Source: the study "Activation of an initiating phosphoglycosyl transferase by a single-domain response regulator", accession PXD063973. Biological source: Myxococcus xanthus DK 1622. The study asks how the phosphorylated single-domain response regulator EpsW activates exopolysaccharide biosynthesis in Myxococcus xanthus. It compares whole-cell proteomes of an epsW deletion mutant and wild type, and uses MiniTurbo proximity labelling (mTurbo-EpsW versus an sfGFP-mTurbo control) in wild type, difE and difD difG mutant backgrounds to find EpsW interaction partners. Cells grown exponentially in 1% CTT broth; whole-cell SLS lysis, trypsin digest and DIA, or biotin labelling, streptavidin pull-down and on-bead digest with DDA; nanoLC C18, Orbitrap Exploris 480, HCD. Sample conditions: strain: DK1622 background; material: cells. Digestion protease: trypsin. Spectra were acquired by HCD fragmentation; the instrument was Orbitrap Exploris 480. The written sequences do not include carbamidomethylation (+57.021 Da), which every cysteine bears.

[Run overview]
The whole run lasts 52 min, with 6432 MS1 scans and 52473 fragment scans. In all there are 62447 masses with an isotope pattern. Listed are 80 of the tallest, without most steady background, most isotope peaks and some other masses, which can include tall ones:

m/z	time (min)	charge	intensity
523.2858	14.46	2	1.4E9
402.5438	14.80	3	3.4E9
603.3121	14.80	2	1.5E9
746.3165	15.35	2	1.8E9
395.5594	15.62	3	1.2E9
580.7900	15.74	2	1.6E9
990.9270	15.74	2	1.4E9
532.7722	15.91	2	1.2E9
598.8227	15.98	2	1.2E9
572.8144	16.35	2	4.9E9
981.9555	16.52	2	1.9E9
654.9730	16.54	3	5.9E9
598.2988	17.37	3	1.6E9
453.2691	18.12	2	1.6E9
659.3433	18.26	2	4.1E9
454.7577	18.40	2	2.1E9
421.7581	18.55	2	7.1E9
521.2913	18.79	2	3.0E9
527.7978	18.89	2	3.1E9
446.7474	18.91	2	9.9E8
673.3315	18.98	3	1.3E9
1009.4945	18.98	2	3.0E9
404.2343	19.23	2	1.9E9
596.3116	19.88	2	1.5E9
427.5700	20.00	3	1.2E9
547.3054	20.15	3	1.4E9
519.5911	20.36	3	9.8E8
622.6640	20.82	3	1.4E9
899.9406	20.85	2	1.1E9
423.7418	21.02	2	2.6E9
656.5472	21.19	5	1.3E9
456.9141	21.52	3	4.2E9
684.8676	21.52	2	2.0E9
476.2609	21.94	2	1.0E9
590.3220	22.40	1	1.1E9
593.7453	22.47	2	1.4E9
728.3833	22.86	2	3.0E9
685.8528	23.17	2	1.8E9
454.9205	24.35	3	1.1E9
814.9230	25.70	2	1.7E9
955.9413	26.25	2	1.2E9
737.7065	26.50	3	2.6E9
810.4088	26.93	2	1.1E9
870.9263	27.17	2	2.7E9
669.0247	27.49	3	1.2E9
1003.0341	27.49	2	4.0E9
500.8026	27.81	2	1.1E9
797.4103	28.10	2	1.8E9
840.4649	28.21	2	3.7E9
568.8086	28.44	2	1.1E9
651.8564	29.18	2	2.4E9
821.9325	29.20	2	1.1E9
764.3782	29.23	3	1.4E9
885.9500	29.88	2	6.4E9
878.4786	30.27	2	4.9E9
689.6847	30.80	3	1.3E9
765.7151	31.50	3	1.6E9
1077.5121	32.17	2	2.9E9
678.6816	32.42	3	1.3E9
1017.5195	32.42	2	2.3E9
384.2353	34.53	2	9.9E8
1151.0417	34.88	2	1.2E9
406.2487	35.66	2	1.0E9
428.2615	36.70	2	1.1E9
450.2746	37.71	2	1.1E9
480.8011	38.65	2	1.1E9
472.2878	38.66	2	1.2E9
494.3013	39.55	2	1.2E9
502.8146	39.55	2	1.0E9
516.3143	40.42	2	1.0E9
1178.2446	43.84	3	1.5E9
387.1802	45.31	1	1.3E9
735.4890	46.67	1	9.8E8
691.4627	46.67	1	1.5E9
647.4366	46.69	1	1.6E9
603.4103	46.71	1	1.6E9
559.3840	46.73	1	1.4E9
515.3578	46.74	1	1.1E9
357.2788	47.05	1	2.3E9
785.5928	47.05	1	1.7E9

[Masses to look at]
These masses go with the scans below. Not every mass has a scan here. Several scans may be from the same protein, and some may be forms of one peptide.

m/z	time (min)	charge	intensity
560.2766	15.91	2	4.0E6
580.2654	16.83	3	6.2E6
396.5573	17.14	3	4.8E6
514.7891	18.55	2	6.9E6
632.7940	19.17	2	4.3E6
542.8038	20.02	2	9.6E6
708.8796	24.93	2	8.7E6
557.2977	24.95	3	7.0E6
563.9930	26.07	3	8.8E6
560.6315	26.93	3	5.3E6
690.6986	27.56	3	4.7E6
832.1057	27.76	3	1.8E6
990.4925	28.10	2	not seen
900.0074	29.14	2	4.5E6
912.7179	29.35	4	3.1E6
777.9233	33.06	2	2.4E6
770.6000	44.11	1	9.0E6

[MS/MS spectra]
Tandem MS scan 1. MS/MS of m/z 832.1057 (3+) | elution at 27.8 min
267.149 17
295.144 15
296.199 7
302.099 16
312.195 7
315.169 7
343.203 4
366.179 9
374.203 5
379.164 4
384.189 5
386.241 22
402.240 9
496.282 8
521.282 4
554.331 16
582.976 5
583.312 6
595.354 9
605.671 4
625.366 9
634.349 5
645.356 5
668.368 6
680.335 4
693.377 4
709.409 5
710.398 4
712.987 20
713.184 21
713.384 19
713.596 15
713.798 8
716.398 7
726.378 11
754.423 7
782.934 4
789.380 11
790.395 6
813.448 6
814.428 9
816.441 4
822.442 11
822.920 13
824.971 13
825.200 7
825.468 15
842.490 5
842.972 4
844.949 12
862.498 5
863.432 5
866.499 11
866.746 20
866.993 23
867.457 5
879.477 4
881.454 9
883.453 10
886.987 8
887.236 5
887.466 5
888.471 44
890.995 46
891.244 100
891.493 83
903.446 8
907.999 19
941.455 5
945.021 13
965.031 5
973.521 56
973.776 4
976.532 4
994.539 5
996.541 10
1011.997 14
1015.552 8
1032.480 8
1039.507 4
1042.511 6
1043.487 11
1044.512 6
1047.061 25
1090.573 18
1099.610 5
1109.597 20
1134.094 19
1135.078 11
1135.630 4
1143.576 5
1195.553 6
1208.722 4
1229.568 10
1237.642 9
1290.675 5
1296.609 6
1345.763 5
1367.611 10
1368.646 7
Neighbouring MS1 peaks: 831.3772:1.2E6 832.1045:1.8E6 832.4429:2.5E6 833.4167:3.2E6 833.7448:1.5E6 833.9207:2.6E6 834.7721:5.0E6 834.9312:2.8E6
Peak labels:
386.24,y4
554.33,y6 +PA
625.37,y7 +A
754.42,y8 +E
883.45,y9 +E
996.54,y10 +L
1345.76,y13 +HVI
816.44,y16^2 +TNA
844.95,y17^2 +G
888.47,y18^2 +S
945.02,y19^2 +I
973.52,y20^2 +G
1047.06,y21^2 +F
1090.57,y22^2 +S
1134.09,y23^2 +S
315.17,b4
863.43,b10
879.48,y18-H2O^2
384.19,b5-H2O
1368.65,b15-NH3
379.16,int SSFG
Likeliest peptide: AGVSSFGISGTNAHVILEEAPAPAAK, near certain

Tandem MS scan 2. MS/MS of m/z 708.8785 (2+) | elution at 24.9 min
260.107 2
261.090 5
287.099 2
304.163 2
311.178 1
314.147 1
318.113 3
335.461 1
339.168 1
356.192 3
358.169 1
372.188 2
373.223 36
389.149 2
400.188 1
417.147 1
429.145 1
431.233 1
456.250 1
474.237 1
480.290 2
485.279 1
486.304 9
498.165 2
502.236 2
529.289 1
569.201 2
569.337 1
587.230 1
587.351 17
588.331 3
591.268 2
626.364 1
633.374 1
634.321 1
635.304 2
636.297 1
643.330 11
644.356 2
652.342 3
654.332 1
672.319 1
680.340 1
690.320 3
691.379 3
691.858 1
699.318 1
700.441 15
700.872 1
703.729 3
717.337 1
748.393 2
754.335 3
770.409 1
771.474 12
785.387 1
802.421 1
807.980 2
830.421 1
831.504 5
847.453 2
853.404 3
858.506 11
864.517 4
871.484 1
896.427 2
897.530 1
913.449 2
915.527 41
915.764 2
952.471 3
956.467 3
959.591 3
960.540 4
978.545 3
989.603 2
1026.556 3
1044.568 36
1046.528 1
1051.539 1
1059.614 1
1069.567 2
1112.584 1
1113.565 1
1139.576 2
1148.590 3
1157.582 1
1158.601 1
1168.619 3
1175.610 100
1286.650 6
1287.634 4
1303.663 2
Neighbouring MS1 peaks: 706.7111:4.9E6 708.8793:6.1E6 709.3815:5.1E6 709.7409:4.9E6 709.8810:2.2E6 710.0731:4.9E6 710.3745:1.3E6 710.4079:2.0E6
Peak labels:
373.22,y3 +PTR
486.30,y4 +I
587.35,y5 +T
700.44,y6 +L
771.47,y7 +A
858.51,y8 +S
915.53,y9 +G
1044.57,y10 +E
1175.61,y11 +M
1303.66,y12 +Q
652.34,y12^2
502.24,b4
717.34,b7 +GSA
830.42,b8 +L
356.19,y3-NH3
569.34,y5-H2O
897.53,y9-H2O
1026.56,y10-H2O
1157.58,y11-H2O
1158.60,y11-NH3
1286.65,y12-NH3
643.33,y12-H2O^2
699.32,b7-H2O
913.45,b9-H2O
474.24,a4
260.11,int QM
261.09,int ME
318.11,int MEG
389.15,int QME
Likeliest peptide: IQMEGSALTIPTR, near certain
Another precursor seems to contribute: GGDGILKEGEIVKGTVVQVTK (3+, m/z 709.74): b4 287.10, b8 770.41, b10 956.47, y9 959.59, b12 1168.62

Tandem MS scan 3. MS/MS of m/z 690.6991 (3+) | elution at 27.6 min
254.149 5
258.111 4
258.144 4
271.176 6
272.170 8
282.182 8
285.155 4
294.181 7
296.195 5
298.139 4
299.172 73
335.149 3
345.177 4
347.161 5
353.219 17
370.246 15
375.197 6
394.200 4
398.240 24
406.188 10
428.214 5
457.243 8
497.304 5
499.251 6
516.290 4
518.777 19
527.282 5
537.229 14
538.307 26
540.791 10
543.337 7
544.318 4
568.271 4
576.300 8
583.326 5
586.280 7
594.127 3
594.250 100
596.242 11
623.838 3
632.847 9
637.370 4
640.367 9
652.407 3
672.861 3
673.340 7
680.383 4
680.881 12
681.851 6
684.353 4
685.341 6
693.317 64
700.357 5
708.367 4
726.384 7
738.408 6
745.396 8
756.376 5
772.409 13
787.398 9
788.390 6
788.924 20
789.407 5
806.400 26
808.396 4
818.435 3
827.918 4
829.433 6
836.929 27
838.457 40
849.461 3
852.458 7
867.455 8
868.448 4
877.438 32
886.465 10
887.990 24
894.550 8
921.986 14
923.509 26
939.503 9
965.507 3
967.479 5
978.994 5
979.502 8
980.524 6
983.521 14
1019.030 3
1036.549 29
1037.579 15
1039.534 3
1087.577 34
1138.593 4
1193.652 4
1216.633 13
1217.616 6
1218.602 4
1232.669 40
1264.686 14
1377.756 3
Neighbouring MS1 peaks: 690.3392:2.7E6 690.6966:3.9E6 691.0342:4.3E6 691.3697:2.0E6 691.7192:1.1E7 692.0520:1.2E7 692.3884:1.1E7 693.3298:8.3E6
Peak labels:
335.15,y2 +CR
406.19,y3 +A
537.23,y4 +M
594.25,y5 +G
693.32,y6 +V
347.16,y6^2
806.40,y7 +I
877.44,y8 +A
1087.58,y10 +PI
1216.63,y11 +E
672.86,y12^2 +K
772.41,y15^2 +GAA
836.93,y16^2 +E
886.47,y17^2 +V
921.99,y18^2 +A
978.99,y19^2 +N
299.17,b3 +LNA
398.24,b4 +V
527.28,b5 +E
726.38,b8 +GAA
983.52,b10 +KE
540.79,b11^2 +P
1193.65,b12 +I
1264.69,b13 +A
632.85,b13^2
1377.76,b14 +I
827.92,y16-H2O^2
965.51,b10-H2O
623.84,b13-H2O^2
680.38,b14-H2O^2
680.88,b14-NH3^2
271.18,a3
370.25,a4
258.11,int EGA
258.14,int KE
282.18,int PIA
285.16,int NAV
979.50,y19^2 isotope
Likeliest peptide: LNAVEGAAKEPIAIVGMACR, near certain

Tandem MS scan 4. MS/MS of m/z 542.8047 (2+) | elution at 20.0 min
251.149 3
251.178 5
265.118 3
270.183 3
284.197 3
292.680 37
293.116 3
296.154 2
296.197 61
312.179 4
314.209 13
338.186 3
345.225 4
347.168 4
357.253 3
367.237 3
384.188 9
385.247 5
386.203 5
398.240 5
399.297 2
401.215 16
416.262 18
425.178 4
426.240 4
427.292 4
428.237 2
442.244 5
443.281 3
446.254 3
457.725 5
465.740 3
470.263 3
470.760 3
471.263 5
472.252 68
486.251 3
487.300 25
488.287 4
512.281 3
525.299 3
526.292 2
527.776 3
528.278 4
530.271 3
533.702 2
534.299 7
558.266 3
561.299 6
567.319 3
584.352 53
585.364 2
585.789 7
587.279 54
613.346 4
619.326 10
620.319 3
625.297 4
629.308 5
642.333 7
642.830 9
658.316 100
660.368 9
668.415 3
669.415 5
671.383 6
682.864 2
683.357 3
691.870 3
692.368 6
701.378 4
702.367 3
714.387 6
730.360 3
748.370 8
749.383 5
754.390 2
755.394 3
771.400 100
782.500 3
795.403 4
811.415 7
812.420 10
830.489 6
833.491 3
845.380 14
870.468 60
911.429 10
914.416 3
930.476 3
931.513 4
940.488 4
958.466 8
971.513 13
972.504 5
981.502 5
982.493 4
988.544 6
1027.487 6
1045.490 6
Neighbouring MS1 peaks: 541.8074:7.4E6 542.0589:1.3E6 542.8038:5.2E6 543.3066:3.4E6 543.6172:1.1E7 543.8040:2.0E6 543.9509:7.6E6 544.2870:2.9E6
Peak labels:
401.22,y3 +PER
472.25,y4 +A
587.28,y5 +D
658.32,y6 +A
771.40,y7 +L
386.20,y7^2
870.47,y8 +V
971.51,y9 +T
314.21,b3 +LTV
427.29,b4 +L
384.19,y3-NH3
296.20,b3-H2O
399.30,a4
284.20,int VLA
385.25,int TVLA
Likeliest peptide: LTVLADAPER, near certain
Another precursor seems to contribute: GYTVHATDLSPAAVAR (3+, m/z 543.62): y3 345.23, y4 416.26, y5 487.30, b5 558.27, y6 584.35, b6 629.31, y7 671.38, b8 845.38, b9 958.47, b10 1045.49

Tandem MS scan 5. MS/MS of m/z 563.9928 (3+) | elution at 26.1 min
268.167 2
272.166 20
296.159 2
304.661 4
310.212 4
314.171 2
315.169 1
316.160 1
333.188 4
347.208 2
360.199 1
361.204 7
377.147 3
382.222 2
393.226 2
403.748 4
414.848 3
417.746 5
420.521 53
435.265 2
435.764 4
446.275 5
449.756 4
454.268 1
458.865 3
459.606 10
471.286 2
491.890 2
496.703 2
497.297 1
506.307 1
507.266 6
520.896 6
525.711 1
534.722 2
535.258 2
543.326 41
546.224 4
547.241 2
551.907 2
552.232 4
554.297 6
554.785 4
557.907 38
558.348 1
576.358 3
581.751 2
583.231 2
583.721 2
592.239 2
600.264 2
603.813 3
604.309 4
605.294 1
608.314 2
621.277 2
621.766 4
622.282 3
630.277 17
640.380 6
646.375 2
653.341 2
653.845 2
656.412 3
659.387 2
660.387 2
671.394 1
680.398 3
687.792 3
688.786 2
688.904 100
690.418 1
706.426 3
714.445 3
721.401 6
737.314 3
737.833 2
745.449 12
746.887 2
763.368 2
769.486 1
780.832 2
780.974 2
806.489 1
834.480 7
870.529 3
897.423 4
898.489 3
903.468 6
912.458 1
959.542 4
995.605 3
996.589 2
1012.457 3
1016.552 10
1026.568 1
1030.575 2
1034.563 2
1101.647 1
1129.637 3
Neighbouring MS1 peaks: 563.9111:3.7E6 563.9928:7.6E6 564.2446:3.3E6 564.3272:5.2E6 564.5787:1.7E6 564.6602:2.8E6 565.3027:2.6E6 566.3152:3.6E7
Peak labels:
333.19,y3 +SAR
446.28,y4 +L
543.33,y5 +P
272.17,y5^2
656.41,y6 +L
769.49,y7 +L
995.61,y9 +PE
576.36,y10^2 +R
640.38,y11^2 +Q
688.90,y12^2 +P
459.61,y12^3
745.45,y13^2 +L
497.30,y13^3
780.97,y14^2 +A
314.17,b3 +EAL
1034.56,b9
316.16,y3-NH3
680.40,y12-NH3^2
296.16,b3-H2O
903.47,b8-H2O
1016.55,b9-H2O
1129.64,b10-H2O
382.22,int PQR
608.31,int PQRPE
721.40,int PQRPEL
Likeliest peptide: EALPQRPELLPLSAR, near certain

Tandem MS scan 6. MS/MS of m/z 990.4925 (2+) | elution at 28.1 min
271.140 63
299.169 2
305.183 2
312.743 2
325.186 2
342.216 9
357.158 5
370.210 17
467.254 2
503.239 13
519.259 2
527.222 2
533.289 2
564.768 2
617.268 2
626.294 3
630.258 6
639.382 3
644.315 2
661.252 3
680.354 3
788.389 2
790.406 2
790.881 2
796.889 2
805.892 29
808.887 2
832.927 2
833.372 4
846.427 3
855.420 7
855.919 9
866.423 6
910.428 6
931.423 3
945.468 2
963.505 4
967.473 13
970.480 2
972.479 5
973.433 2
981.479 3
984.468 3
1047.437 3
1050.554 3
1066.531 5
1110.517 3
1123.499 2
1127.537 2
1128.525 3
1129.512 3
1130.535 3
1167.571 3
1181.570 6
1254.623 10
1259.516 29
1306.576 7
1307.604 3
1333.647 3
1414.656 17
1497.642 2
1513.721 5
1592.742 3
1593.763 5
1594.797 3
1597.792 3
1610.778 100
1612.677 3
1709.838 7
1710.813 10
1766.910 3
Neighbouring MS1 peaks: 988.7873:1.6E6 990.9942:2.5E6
Peak labels:
305.18,y3 +GTK
533.29,y5 +LD
680.35,y6 +F
866.42,y8 +GE
967.47,y9 +T
1066.53,y10 +V
1167.57,y11 +T
1254.62,y12 +S
1414.66,y13 +C
1513.72,y14 +V
1610.78,y15 +P
805.89,y15^2
1709.84,y16 +V
855.42,y16^2
271.14,b3 +AAQ
370.21,b4 +V
467.25,b5 +P
1592.74,y15-H2O
1593.76,y15-NH3
796.89,y15-H2O^2
846.43,y16-H2O^2
342.22,a4
981.48,p-H2O^2
299.17,int AQV
325.19,int QVP
357.16,int PVC
855.92,y16^2 isotope
Likeliest peptide: AAQVPVCSTVTGEFLDGTK, near certain

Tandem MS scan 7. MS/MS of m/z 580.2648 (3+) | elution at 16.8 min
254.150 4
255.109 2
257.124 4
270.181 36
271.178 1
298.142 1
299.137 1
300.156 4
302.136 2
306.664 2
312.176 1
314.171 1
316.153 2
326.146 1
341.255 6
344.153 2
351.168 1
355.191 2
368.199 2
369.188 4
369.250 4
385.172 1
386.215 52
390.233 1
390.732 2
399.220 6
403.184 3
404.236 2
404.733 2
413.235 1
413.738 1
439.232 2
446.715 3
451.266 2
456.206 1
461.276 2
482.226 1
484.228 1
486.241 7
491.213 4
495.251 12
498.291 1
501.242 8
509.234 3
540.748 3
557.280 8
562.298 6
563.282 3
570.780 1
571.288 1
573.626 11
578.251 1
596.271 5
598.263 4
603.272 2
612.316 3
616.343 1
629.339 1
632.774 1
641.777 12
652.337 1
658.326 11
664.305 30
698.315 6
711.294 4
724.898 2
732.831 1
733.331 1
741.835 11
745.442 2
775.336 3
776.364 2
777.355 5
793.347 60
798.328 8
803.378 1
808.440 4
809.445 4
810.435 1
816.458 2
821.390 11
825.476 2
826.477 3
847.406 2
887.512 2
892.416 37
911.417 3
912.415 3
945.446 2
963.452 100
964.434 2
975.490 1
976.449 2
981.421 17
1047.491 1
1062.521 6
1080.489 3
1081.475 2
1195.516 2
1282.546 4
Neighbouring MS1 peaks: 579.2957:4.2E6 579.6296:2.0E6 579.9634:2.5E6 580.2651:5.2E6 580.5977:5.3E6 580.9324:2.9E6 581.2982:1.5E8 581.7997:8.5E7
Peak labels:
312.18,y2 +HR
486.24,y4 +SS
557.28,y5 +A
658.33,y6 +T
821.39,y7 +Y
981.42,y8 +C
491.21,y8^2
1080.49,y9 +V
540.75,y9^2
1195.52,y10 +D
598.26,y10^2
1282.55,y11 +S
641.78,y11^2
698.32,y12^2 +L
741.84,y13^2 +S
777.36,y14^2 +A
257.12,b4
344.15,b5 +S
803.38,y7-H2O
632.77,y11-H2O^2
732.83,y13-H2O^2
326.15,b5-H2O
439.23,b6-H2O
302.14,int SDV
403.18,int SLSD
733.33,y13-H2O^2 isotope
Likeliest peptide: GGAASLSDVCYTASSHR, near certain

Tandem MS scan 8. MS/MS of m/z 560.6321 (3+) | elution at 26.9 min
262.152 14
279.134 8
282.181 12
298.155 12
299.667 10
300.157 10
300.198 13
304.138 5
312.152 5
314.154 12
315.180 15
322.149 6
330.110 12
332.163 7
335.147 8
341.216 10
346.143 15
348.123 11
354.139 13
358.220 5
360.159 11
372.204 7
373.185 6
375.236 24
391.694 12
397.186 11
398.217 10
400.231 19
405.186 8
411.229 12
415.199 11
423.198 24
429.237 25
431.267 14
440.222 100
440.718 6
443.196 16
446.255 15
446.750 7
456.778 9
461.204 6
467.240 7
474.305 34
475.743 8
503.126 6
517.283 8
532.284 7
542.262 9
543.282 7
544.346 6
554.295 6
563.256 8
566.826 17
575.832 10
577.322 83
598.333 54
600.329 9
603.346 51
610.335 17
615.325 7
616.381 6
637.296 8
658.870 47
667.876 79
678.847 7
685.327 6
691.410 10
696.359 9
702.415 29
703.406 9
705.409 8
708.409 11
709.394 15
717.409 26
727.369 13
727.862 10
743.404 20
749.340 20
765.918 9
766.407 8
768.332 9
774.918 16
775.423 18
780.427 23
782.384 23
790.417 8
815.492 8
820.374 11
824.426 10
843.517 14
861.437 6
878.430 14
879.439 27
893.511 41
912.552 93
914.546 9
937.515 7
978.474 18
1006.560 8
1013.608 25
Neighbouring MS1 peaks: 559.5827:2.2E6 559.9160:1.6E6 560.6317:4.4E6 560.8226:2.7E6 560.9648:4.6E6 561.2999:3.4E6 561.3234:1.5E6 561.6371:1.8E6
Peak labels:
262.15,y2 +SR
375.24,y3 +I
474.31,y4 +V
603.35,y5 +E
702.42,y6 +V
815.49,y7 +L
912.55,y8 +P
456.78,y8^2
1013.61,y9 +T
575.83,y10^2 +H
667.88,y12^2 +PS
717.41,y13^2 +V
774.92,y14^2 +D
346.14,b3 +MDV
443.20,b4 +P
768.33,b7 +SHT
978.47,b9 +PL
566.83,y10-H2O^2
658.87,y12-H2O^2
708.41,y13-H2O^2
765.92,y14-H2O^2
766.41,y14-NH3^2
415.20,a4
304.14,int PSH-H2O
322.15,int PSH
423.20,int PSHT
429.24,int EVIS
775.42,y14^2 isotope
Likeliest peptide: MDVPSHTPLVEVISR, near certain

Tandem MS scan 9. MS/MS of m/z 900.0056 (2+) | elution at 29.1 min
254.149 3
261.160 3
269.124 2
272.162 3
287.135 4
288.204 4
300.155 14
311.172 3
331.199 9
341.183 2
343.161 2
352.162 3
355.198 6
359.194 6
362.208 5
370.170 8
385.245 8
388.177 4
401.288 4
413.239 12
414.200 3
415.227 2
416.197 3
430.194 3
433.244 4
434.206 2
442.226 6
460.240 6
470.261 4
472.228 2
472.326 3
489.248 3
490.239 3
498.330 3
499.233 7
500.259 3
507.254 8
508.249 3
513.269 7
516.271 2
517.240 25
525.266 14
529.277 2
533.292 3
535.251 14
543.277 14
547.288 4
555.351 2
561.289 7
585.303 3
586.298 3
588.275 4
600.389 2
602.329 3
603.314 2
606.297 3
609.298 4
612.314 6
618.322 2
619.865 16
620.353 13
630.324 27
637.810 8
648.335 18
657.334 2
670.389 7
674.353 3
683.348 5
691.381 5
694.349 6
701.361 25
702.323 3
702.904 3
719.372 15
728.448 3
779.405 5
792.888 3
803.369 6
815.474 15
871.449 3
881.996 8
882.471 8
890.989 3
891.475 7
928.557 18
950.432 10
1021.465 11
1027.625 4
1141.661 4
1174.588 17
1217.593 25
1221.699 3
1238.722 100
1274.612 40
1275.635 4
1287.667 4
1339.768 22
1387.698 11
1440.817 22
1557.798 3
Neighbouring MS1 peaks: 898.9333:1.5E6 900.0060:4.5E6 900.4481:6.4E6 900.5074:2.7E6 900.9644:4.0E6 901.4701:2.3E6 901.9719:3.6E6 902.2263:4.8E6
Peak labels:
288.20,y2 +IR
401.29,y3 +L
472.33,y4 +A
600.39,y5 +Q
728.45,y6 +Q
815.47,y7 +S
928.56,y8 +L
1027.63,y9 +V
1141.66,y10 +N
1238.72,y11 +P
619.87,y11^2
1339.77,y12 +T
670.39,y12^2
1440.82,y13 +T
359.19,b4
460.24,b5 +T
561.29,b6 +T
871.45,b9 +PNV
1221.70,y11-NH3
341.18,b4-H2O
442.23,b5-H2O
543.28,b6-H2O
331.20,a4
533.29,a6
254.15,int TGL-H2O
272.16,int TGL
300.16,int TTP
311.17,int PNV
413.24,int LTTP
414.20,int TTPN
Likeliest peptide: STGLTTPNVLSQQALIR, near certain

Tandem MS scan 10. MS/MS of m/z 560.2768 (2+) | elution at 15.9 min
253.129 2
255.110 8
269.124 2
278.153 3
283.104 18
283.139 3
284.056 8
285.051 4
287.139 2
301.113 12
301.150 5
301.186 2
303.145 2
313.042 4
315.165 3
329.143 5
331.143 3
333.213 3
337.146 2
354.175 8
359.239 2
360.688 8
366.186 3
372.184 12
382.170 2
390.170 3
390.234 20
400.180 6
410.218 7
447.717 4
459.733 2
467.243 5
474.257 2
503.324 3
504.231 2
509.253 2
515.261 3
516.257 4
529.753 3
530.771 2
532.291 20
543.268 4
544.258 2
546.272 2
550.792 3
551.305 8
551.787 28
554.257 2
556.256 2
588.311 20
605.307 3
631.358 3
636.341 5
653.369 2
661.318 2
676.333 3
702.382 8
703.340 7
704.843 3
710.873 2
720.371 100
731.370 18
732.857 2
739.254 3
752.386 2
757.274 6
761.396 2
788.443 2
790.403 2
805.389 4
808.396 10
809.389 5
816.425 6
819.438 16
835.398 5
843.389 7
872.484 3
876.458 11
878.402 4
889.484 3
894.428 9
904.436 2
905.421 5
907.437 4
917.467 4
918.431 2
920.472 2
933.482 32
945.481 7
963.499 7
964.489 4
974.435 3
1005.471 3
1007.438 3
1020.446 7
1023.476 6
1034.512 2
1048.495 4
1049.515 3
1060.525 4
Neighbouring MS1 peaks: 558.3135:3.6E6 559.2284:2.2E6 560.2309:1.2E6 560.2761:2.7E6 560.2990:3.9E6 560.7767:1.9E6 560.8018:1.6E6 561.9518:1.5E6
Peak labels:
333.21,y3 +SVK
390.23,y4 +G
503.32,y5 +I
720.37,y7 +CG
360.69,y7^2
819.44,y8 +V
410.22,y8^2
876.46,y9 +G
933.48,y10 +G
467.24,y10^2
1048.50,y11 +D
301.11,b4
400.18,b5 +V
703.34,y7-NH3
283.10,b4-H2O
382.17,b5-H2O
372.18,a5
315.17,int GIGS
329.14,int DGGV
331.14,int CGI
Likeliest peptide: ADGGVCGIGSVK, near certain

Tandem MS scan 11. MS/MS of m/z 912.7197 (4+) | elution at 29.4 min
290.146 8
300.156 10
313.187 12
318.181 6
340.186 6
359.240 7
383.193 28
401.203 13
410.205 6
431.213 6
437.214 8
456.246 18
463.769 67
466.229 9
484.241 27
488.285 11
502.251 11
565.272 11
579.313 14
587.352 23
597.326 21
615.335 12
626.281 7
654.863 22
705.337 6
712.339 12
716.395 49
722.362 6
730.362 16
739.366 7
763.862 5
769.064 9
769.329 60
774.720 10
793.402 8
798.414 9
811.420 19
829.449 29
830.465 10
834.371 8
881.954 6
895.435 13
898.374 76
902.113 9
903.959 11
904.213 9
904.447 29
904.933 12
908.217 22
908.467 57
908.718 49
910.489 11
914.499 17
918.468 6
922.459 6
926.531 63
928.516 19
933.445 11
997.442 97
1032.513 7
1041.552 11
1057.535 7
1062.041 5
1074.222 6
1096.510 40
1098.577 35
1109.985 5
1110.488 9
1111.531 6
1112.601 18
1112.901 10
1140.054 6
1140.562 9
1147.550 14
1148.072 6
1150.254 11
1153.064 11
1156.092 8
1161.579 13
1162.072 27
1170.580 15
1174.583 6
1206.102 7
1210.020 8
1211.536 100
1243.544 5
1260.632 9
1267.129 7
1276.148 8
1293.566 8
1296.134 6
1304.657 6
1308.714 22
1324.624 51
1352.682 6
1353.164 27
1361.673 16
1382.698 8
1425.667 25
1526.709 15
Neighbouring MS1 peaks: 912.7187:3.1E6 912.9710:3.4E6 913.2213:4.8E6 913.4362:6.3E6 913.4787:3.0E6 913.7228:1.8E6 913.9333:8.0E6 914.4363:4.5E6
Peak labels:
359.24,y3 +ALR
488.29,y4 +E
587.35,y5 +V
716.40,y6 +E
926.53,y8 +PI
463.77,y8^2
1041.55,y9 +D
1098.58,y10 +G
1308.71,y12 +PI
654.86,y12^2
1156.09,y22^2
1382.70,y26^2
1074.22,y31^3
1150.25,y33^3 +LD
313.19,b3 +QAL
908.47,b17^2
1170.58,b23^2
1361.67,b27^2
597.33,y11-H2O^2
1260.63,y24-H2O^2
410.21,b4-H2O
626.28,b7-NH3
739.37,b8-NH3
1032.51,b20-NH3^2
1111.53,b22-NH3^2
1161.58,b23-H2O^2
1162.07,b23-NH3^2
1267.13,b25-NH3^2
1353.16,b27-NH3^2
908.22,p-H2O^4
340.19,int PIE
383.19,int PIGD
Likeliest peptide: QALDSAGLKPEQVSYVEAHGTGTPIGDPIEVEALR, very likely
Another precursor seems to contribute: GLETTLDVVEGM(+15.99)QFDR (2+, m/z 913.43): y2 290.15, b3 300.16, b4 401.20, y3 437.21, b5 502.25, y4 565.27, b6 615.34, b7 730.36, y6 769.33, y7 898.37, y8 997.44, y9 1096.51, y10 1211.54, y11 1324.62, y12 1425.67, y13 1526.71

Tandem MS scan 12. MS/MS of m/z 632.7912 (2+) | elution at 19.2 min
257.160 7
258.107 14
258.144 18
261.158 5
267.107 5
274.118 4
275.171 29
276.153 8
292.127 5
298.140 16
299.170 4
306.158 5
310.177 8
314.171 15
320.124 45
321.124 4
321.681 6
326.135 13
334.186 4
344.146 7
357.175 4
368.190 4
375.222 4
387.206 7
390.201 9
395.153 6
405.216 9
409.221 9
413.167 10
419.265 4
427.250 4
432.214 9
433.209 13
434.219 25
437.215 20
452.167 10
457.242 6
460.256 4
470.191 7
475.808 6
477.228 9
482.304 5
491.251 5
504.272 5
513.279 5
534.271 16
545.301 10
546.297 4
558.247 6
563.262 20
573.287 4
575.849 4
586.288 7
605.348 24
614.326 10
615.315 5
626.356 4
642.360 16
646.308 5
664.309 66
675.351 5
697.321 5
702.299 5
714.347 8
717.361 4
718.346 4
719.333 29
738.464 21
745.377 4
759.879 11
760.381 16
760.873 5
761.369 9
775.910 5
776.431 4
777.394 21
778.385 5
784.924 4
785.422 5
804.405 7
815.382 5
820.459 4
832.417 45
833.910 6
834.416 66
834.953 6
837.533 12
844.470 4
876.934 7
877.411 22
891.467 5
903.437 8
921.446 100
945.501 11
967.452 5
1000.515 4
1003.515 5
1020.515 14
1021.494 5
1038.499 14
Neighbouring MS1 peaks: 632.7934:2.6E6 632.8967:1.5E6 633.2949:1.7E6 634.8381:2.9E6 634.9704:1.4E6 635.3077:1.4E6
Peak labels:
306.16,y2 +MR
434.22,y4 +GA
563.26,y5 +E
664.31,y6 +T
777.39,y7 +L
834.42,y8 +G
921.45,y9 +S
1020.52,y10 +V
344.15,b3 +EDV
903.44,y9-H2O
326.14,b3-H2O
413.17,b4-H2O
470.19,b5-H2O
258.11,int EGA
258.14,int SGL
Likeliest peptide: EDVSGLTEGAMR, very likely
Another precursor seems to contribute: SKSEITDEQYQEFYK (3+, m/z 632.30): y2 310.18, y3 457.24, y4 586.29, y5 714.35, b7 761.37, y6 877.41

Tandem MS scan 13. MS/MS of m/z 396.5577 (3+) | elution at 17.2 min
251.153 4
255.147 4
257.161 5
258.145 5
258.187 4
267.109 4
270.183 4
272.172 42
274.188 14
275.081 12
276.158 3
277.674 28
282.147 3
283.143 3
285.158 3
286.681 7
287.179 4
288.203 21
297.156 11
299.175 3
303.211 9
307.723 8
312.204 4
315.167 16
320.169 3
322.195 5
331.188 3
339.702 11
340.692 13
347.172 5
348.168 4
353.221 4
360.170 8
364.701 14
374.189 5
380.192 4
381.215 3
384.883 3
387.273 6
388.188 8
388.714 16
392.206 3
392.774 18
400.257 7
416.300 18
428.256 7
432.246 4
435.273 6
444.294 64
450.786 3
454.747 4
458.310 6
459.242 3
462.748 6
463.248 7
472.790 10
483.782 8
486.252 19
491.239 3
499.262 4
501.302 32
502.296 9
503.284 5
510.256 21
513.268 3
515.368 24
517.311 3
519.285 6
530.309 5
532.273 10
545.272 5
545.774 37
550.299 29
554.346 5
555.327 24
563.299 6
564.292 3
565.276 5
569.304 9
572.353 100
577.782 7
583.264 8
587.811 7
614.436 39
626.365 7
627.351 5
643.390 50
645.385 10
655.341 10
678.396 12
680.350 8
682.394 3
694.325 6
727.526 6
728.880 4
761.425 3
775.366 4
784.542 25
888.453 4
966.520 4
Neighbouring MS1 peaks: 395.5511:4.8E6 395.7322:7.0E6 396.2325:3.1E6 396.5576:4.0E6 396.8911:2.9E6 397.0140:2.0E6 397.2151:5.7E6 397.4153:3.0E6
Peak labels:
303.21,y2 +KR
416.30,y3 +L
515.37,y4 +V
258.19,y4^2
614.44,y5 +V
307.72,y5^2
727.53,y6 +I
784.54,y7 +G
392.77,y7^2
472.79,y8^2 +C
501.30,y9^2 +G
Likeliest peptide: GEGCGIVVLKR, near certain
Another precursor seems to contribute: LSNLPPGQHAFHIHEVGK (5+, m/z 397.01): b3 315.17, y4 432.25, y5 569.30, y6 682.39, y8 966.52

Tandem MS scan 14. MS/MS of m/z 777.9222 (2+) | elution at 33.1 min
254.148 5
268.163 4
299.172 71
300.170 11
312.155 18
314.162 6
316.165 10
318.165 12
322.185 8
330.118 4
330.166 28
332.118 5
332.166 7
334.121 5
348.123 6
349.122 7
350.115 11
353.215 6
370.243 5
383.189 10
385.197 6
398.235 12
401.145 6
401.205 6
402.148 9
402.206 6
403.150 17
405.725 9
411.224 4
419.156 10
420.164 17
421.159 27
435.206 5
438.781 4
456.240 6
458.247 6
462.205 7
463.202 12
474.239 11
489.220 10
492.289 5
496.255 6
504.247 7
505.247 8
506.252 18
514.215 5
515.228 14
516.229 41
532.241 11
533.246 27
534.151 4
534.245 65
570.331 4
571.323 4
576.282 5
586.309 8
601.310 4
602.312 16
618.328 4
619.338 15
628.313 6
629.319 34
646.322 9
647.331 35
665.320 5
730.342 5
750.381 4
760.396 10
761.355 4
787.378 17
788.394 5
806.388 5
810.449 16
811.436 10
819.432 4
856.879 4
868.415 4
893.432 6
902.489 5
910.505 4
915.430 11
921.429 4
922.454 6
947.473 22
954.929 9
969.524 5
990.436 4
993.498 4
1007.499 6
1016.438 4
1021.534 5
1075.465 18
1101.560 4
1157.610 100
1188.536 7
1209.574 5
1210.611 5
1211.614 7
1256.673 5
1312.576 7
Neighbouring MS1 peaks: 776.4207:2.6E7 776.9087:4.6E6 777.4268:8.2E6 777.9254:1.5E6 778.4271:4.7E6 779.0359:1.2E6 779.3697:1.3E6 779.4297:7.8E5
Peak labels:
586.31,y4
947.47,y7 +PTY
474.24,y7^2
1157.61,y9 +PL
1256.67,y10 +V
299.17,b3 +GQL
398.24,b4 +V
370.24,a4
Likeliest peptide: GQLVPLPTYPWQR, long shot

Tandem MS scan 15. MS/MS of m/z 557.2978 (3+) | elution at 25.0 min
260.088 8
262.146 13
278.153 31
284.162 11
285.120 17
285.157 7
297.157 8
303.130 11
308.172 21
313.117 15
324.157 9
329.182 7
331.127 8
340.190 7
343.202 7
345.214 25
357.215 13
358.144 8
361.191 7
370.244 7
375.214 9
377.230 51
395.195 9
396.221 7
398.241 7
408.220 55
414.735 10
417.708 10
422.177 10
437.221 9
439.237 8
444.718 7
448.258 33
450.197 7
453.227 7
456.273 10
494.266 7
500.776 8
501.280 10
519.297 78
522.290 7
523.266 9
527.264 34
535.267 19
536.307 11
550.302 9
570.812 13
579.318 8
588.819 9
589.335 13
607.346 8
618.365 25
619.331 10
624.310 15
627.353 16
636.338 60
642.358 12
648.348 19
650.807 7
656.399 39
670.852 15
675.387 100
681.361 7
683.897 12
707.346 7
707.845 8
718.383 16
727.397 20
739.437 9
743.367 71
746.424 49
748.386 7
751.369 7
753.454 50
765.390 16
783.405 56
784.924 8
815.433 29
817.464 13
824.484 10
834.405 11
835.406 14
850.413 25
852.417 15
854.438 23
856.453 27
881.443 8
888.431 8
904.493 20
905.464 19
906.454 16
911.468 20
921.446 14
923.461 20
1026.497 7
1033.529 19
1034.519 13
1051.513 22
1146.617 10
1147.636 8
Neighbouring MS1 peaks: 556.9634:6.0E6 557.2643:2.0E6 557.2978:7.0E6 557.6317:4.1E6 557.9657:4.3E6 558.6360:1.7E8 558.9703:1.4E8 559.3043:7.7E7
Peak labels:
278.15,y2 +MK
448.26,y4 +GI
519.30,y5 +A
618.37,y6 +V
675.39,y7 +G
746.42,y8 +A
817.46,y9 +A
904.49,y10 +S
1033.53,y11 +E
1146.62,y12 +L
670.85,y14^2 +GH
727.40,y15^2 +L
329.18,b3 +TNL
523.27,b5 +GH
765.39,b7 +LE
852.42,b8 +S
923.46,b9 +A
1051.51,b11 +AG
718.38,y15-H2O^2
834.41,b8-H2O
835.41,b8-NH3
417.71,b8-H2O^2
453.23,b9-H2O^2
285.16,int NLG
308.17,int LGH
Likeliest peptide: TNLGHLESAAGVAGIMK picked at isotope +1, near certain

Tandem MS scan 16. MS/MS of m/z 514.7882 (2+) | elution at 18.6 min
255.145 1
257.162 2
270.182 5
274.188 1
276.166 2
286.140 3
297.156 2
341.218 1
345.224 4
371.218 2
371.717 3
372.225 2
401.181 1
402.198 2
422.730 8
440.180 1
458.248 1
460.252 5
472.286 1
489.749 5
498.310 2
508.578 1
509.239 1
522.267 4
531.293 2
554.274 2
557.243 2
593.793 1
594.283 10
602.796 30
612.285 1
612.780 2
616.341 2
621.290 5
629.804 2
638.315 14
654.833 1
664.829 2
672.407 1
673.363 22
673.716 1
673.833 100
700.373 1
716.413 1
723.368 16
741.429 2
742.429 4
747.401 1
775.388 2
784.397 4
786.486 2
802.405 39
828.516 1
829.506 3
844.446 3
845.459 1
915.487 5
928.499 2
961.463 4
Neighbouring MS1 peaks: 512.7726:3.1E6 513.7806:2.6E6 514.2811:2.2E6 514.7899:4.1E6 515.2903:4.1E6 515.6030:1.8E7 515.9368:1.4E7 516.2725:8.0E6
Peak labels:
274.19,y2 +VR
345.22,y3 +A
460.25,y4 +D
616.34,y6 +GV
673.36,y7 +G
802.41,y8 +E
915.49,y9 +L
458.25,y9^2
257.16,y2-NH3
784.40,y8-H2O
286.14,int VDA
Likeliest peptide: LLEGGVDAVR, near certain

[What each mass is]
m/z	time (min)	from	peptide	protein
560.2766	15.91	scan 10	ADGGVCGIGSVK	Polyketide synthase (Q1D3S8)
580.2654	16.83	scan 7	GGAASLSDVCYTASSHR	Polyketide synthase (Q1D3S8)
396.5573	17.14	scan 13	GEGCGIVVLKR	Polyketide synthase (Q1D3S8)
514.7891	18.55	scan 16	LLEGGVDAVR	Polyketide synthase (Q1D3S8)
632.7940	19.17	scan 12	EDVSGLTEGAMR	Polyketide synthase (Q1D3S8)
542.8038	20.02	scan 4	LTVLADAPER	Polyketide synthase (Q1D3S8)
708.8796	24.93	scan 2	IQMEGSALTIPTR	Polyketide synthase (Q1D3S8)
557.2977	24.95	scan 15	TNLGHLESAAGVAGIMK picked at isotope +1	Polyketide synthase (Q1D3S8)
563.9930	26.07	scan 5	EALPQRPELLPLSAR	Polyketide synthase (Q1D3S8)
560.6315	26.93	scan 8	MDVPSHTPLVEVISR	Polyketide synthase (Q1D3S8)
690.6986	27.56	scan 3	LNAVEGAAKEPIAIVGMACR	Polyketide synthase (Q1D3S8)
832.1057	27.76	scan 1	AGVSSFGISGTNAHVILEEAPAPAAK	Polyketide synthase (Q1D3S8)
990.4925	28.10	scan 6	AAQVPVCSTVTGEFLDGTK	Polyketide synthase (Q1D3S8)
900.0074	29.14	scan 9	STGLTTPNVLSQQALIR	Polyketide synthase (Q1D3S8)
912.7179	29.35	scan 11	QALDSAGLKPEQVSYVEAHGTGTPIGDPIEVEALR	Polyketide synthase (Q1D3S8)
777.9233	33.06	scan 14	GQLVPLPTYPWQR (only a guess)	Polyketide synthase (Q1D3S8), if the peptide is right
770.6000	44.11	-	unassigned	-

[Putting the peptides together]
- Scans 1, 2, 3, 4, 5, 6, 7, 8, 9, 10, 11, 12, 13, 15 and 16: 15 peptides of Polyketide synthase (MXAN_4527, Q1D3S8). These scans cover residues 28-47, 60-69, 79-90, 266-276, 302-353, 361-389, 412-424, 438-478, 497-513, 520-529, 750-764 and 777-795 of its 5182 residues. Scan 14 may belong here too.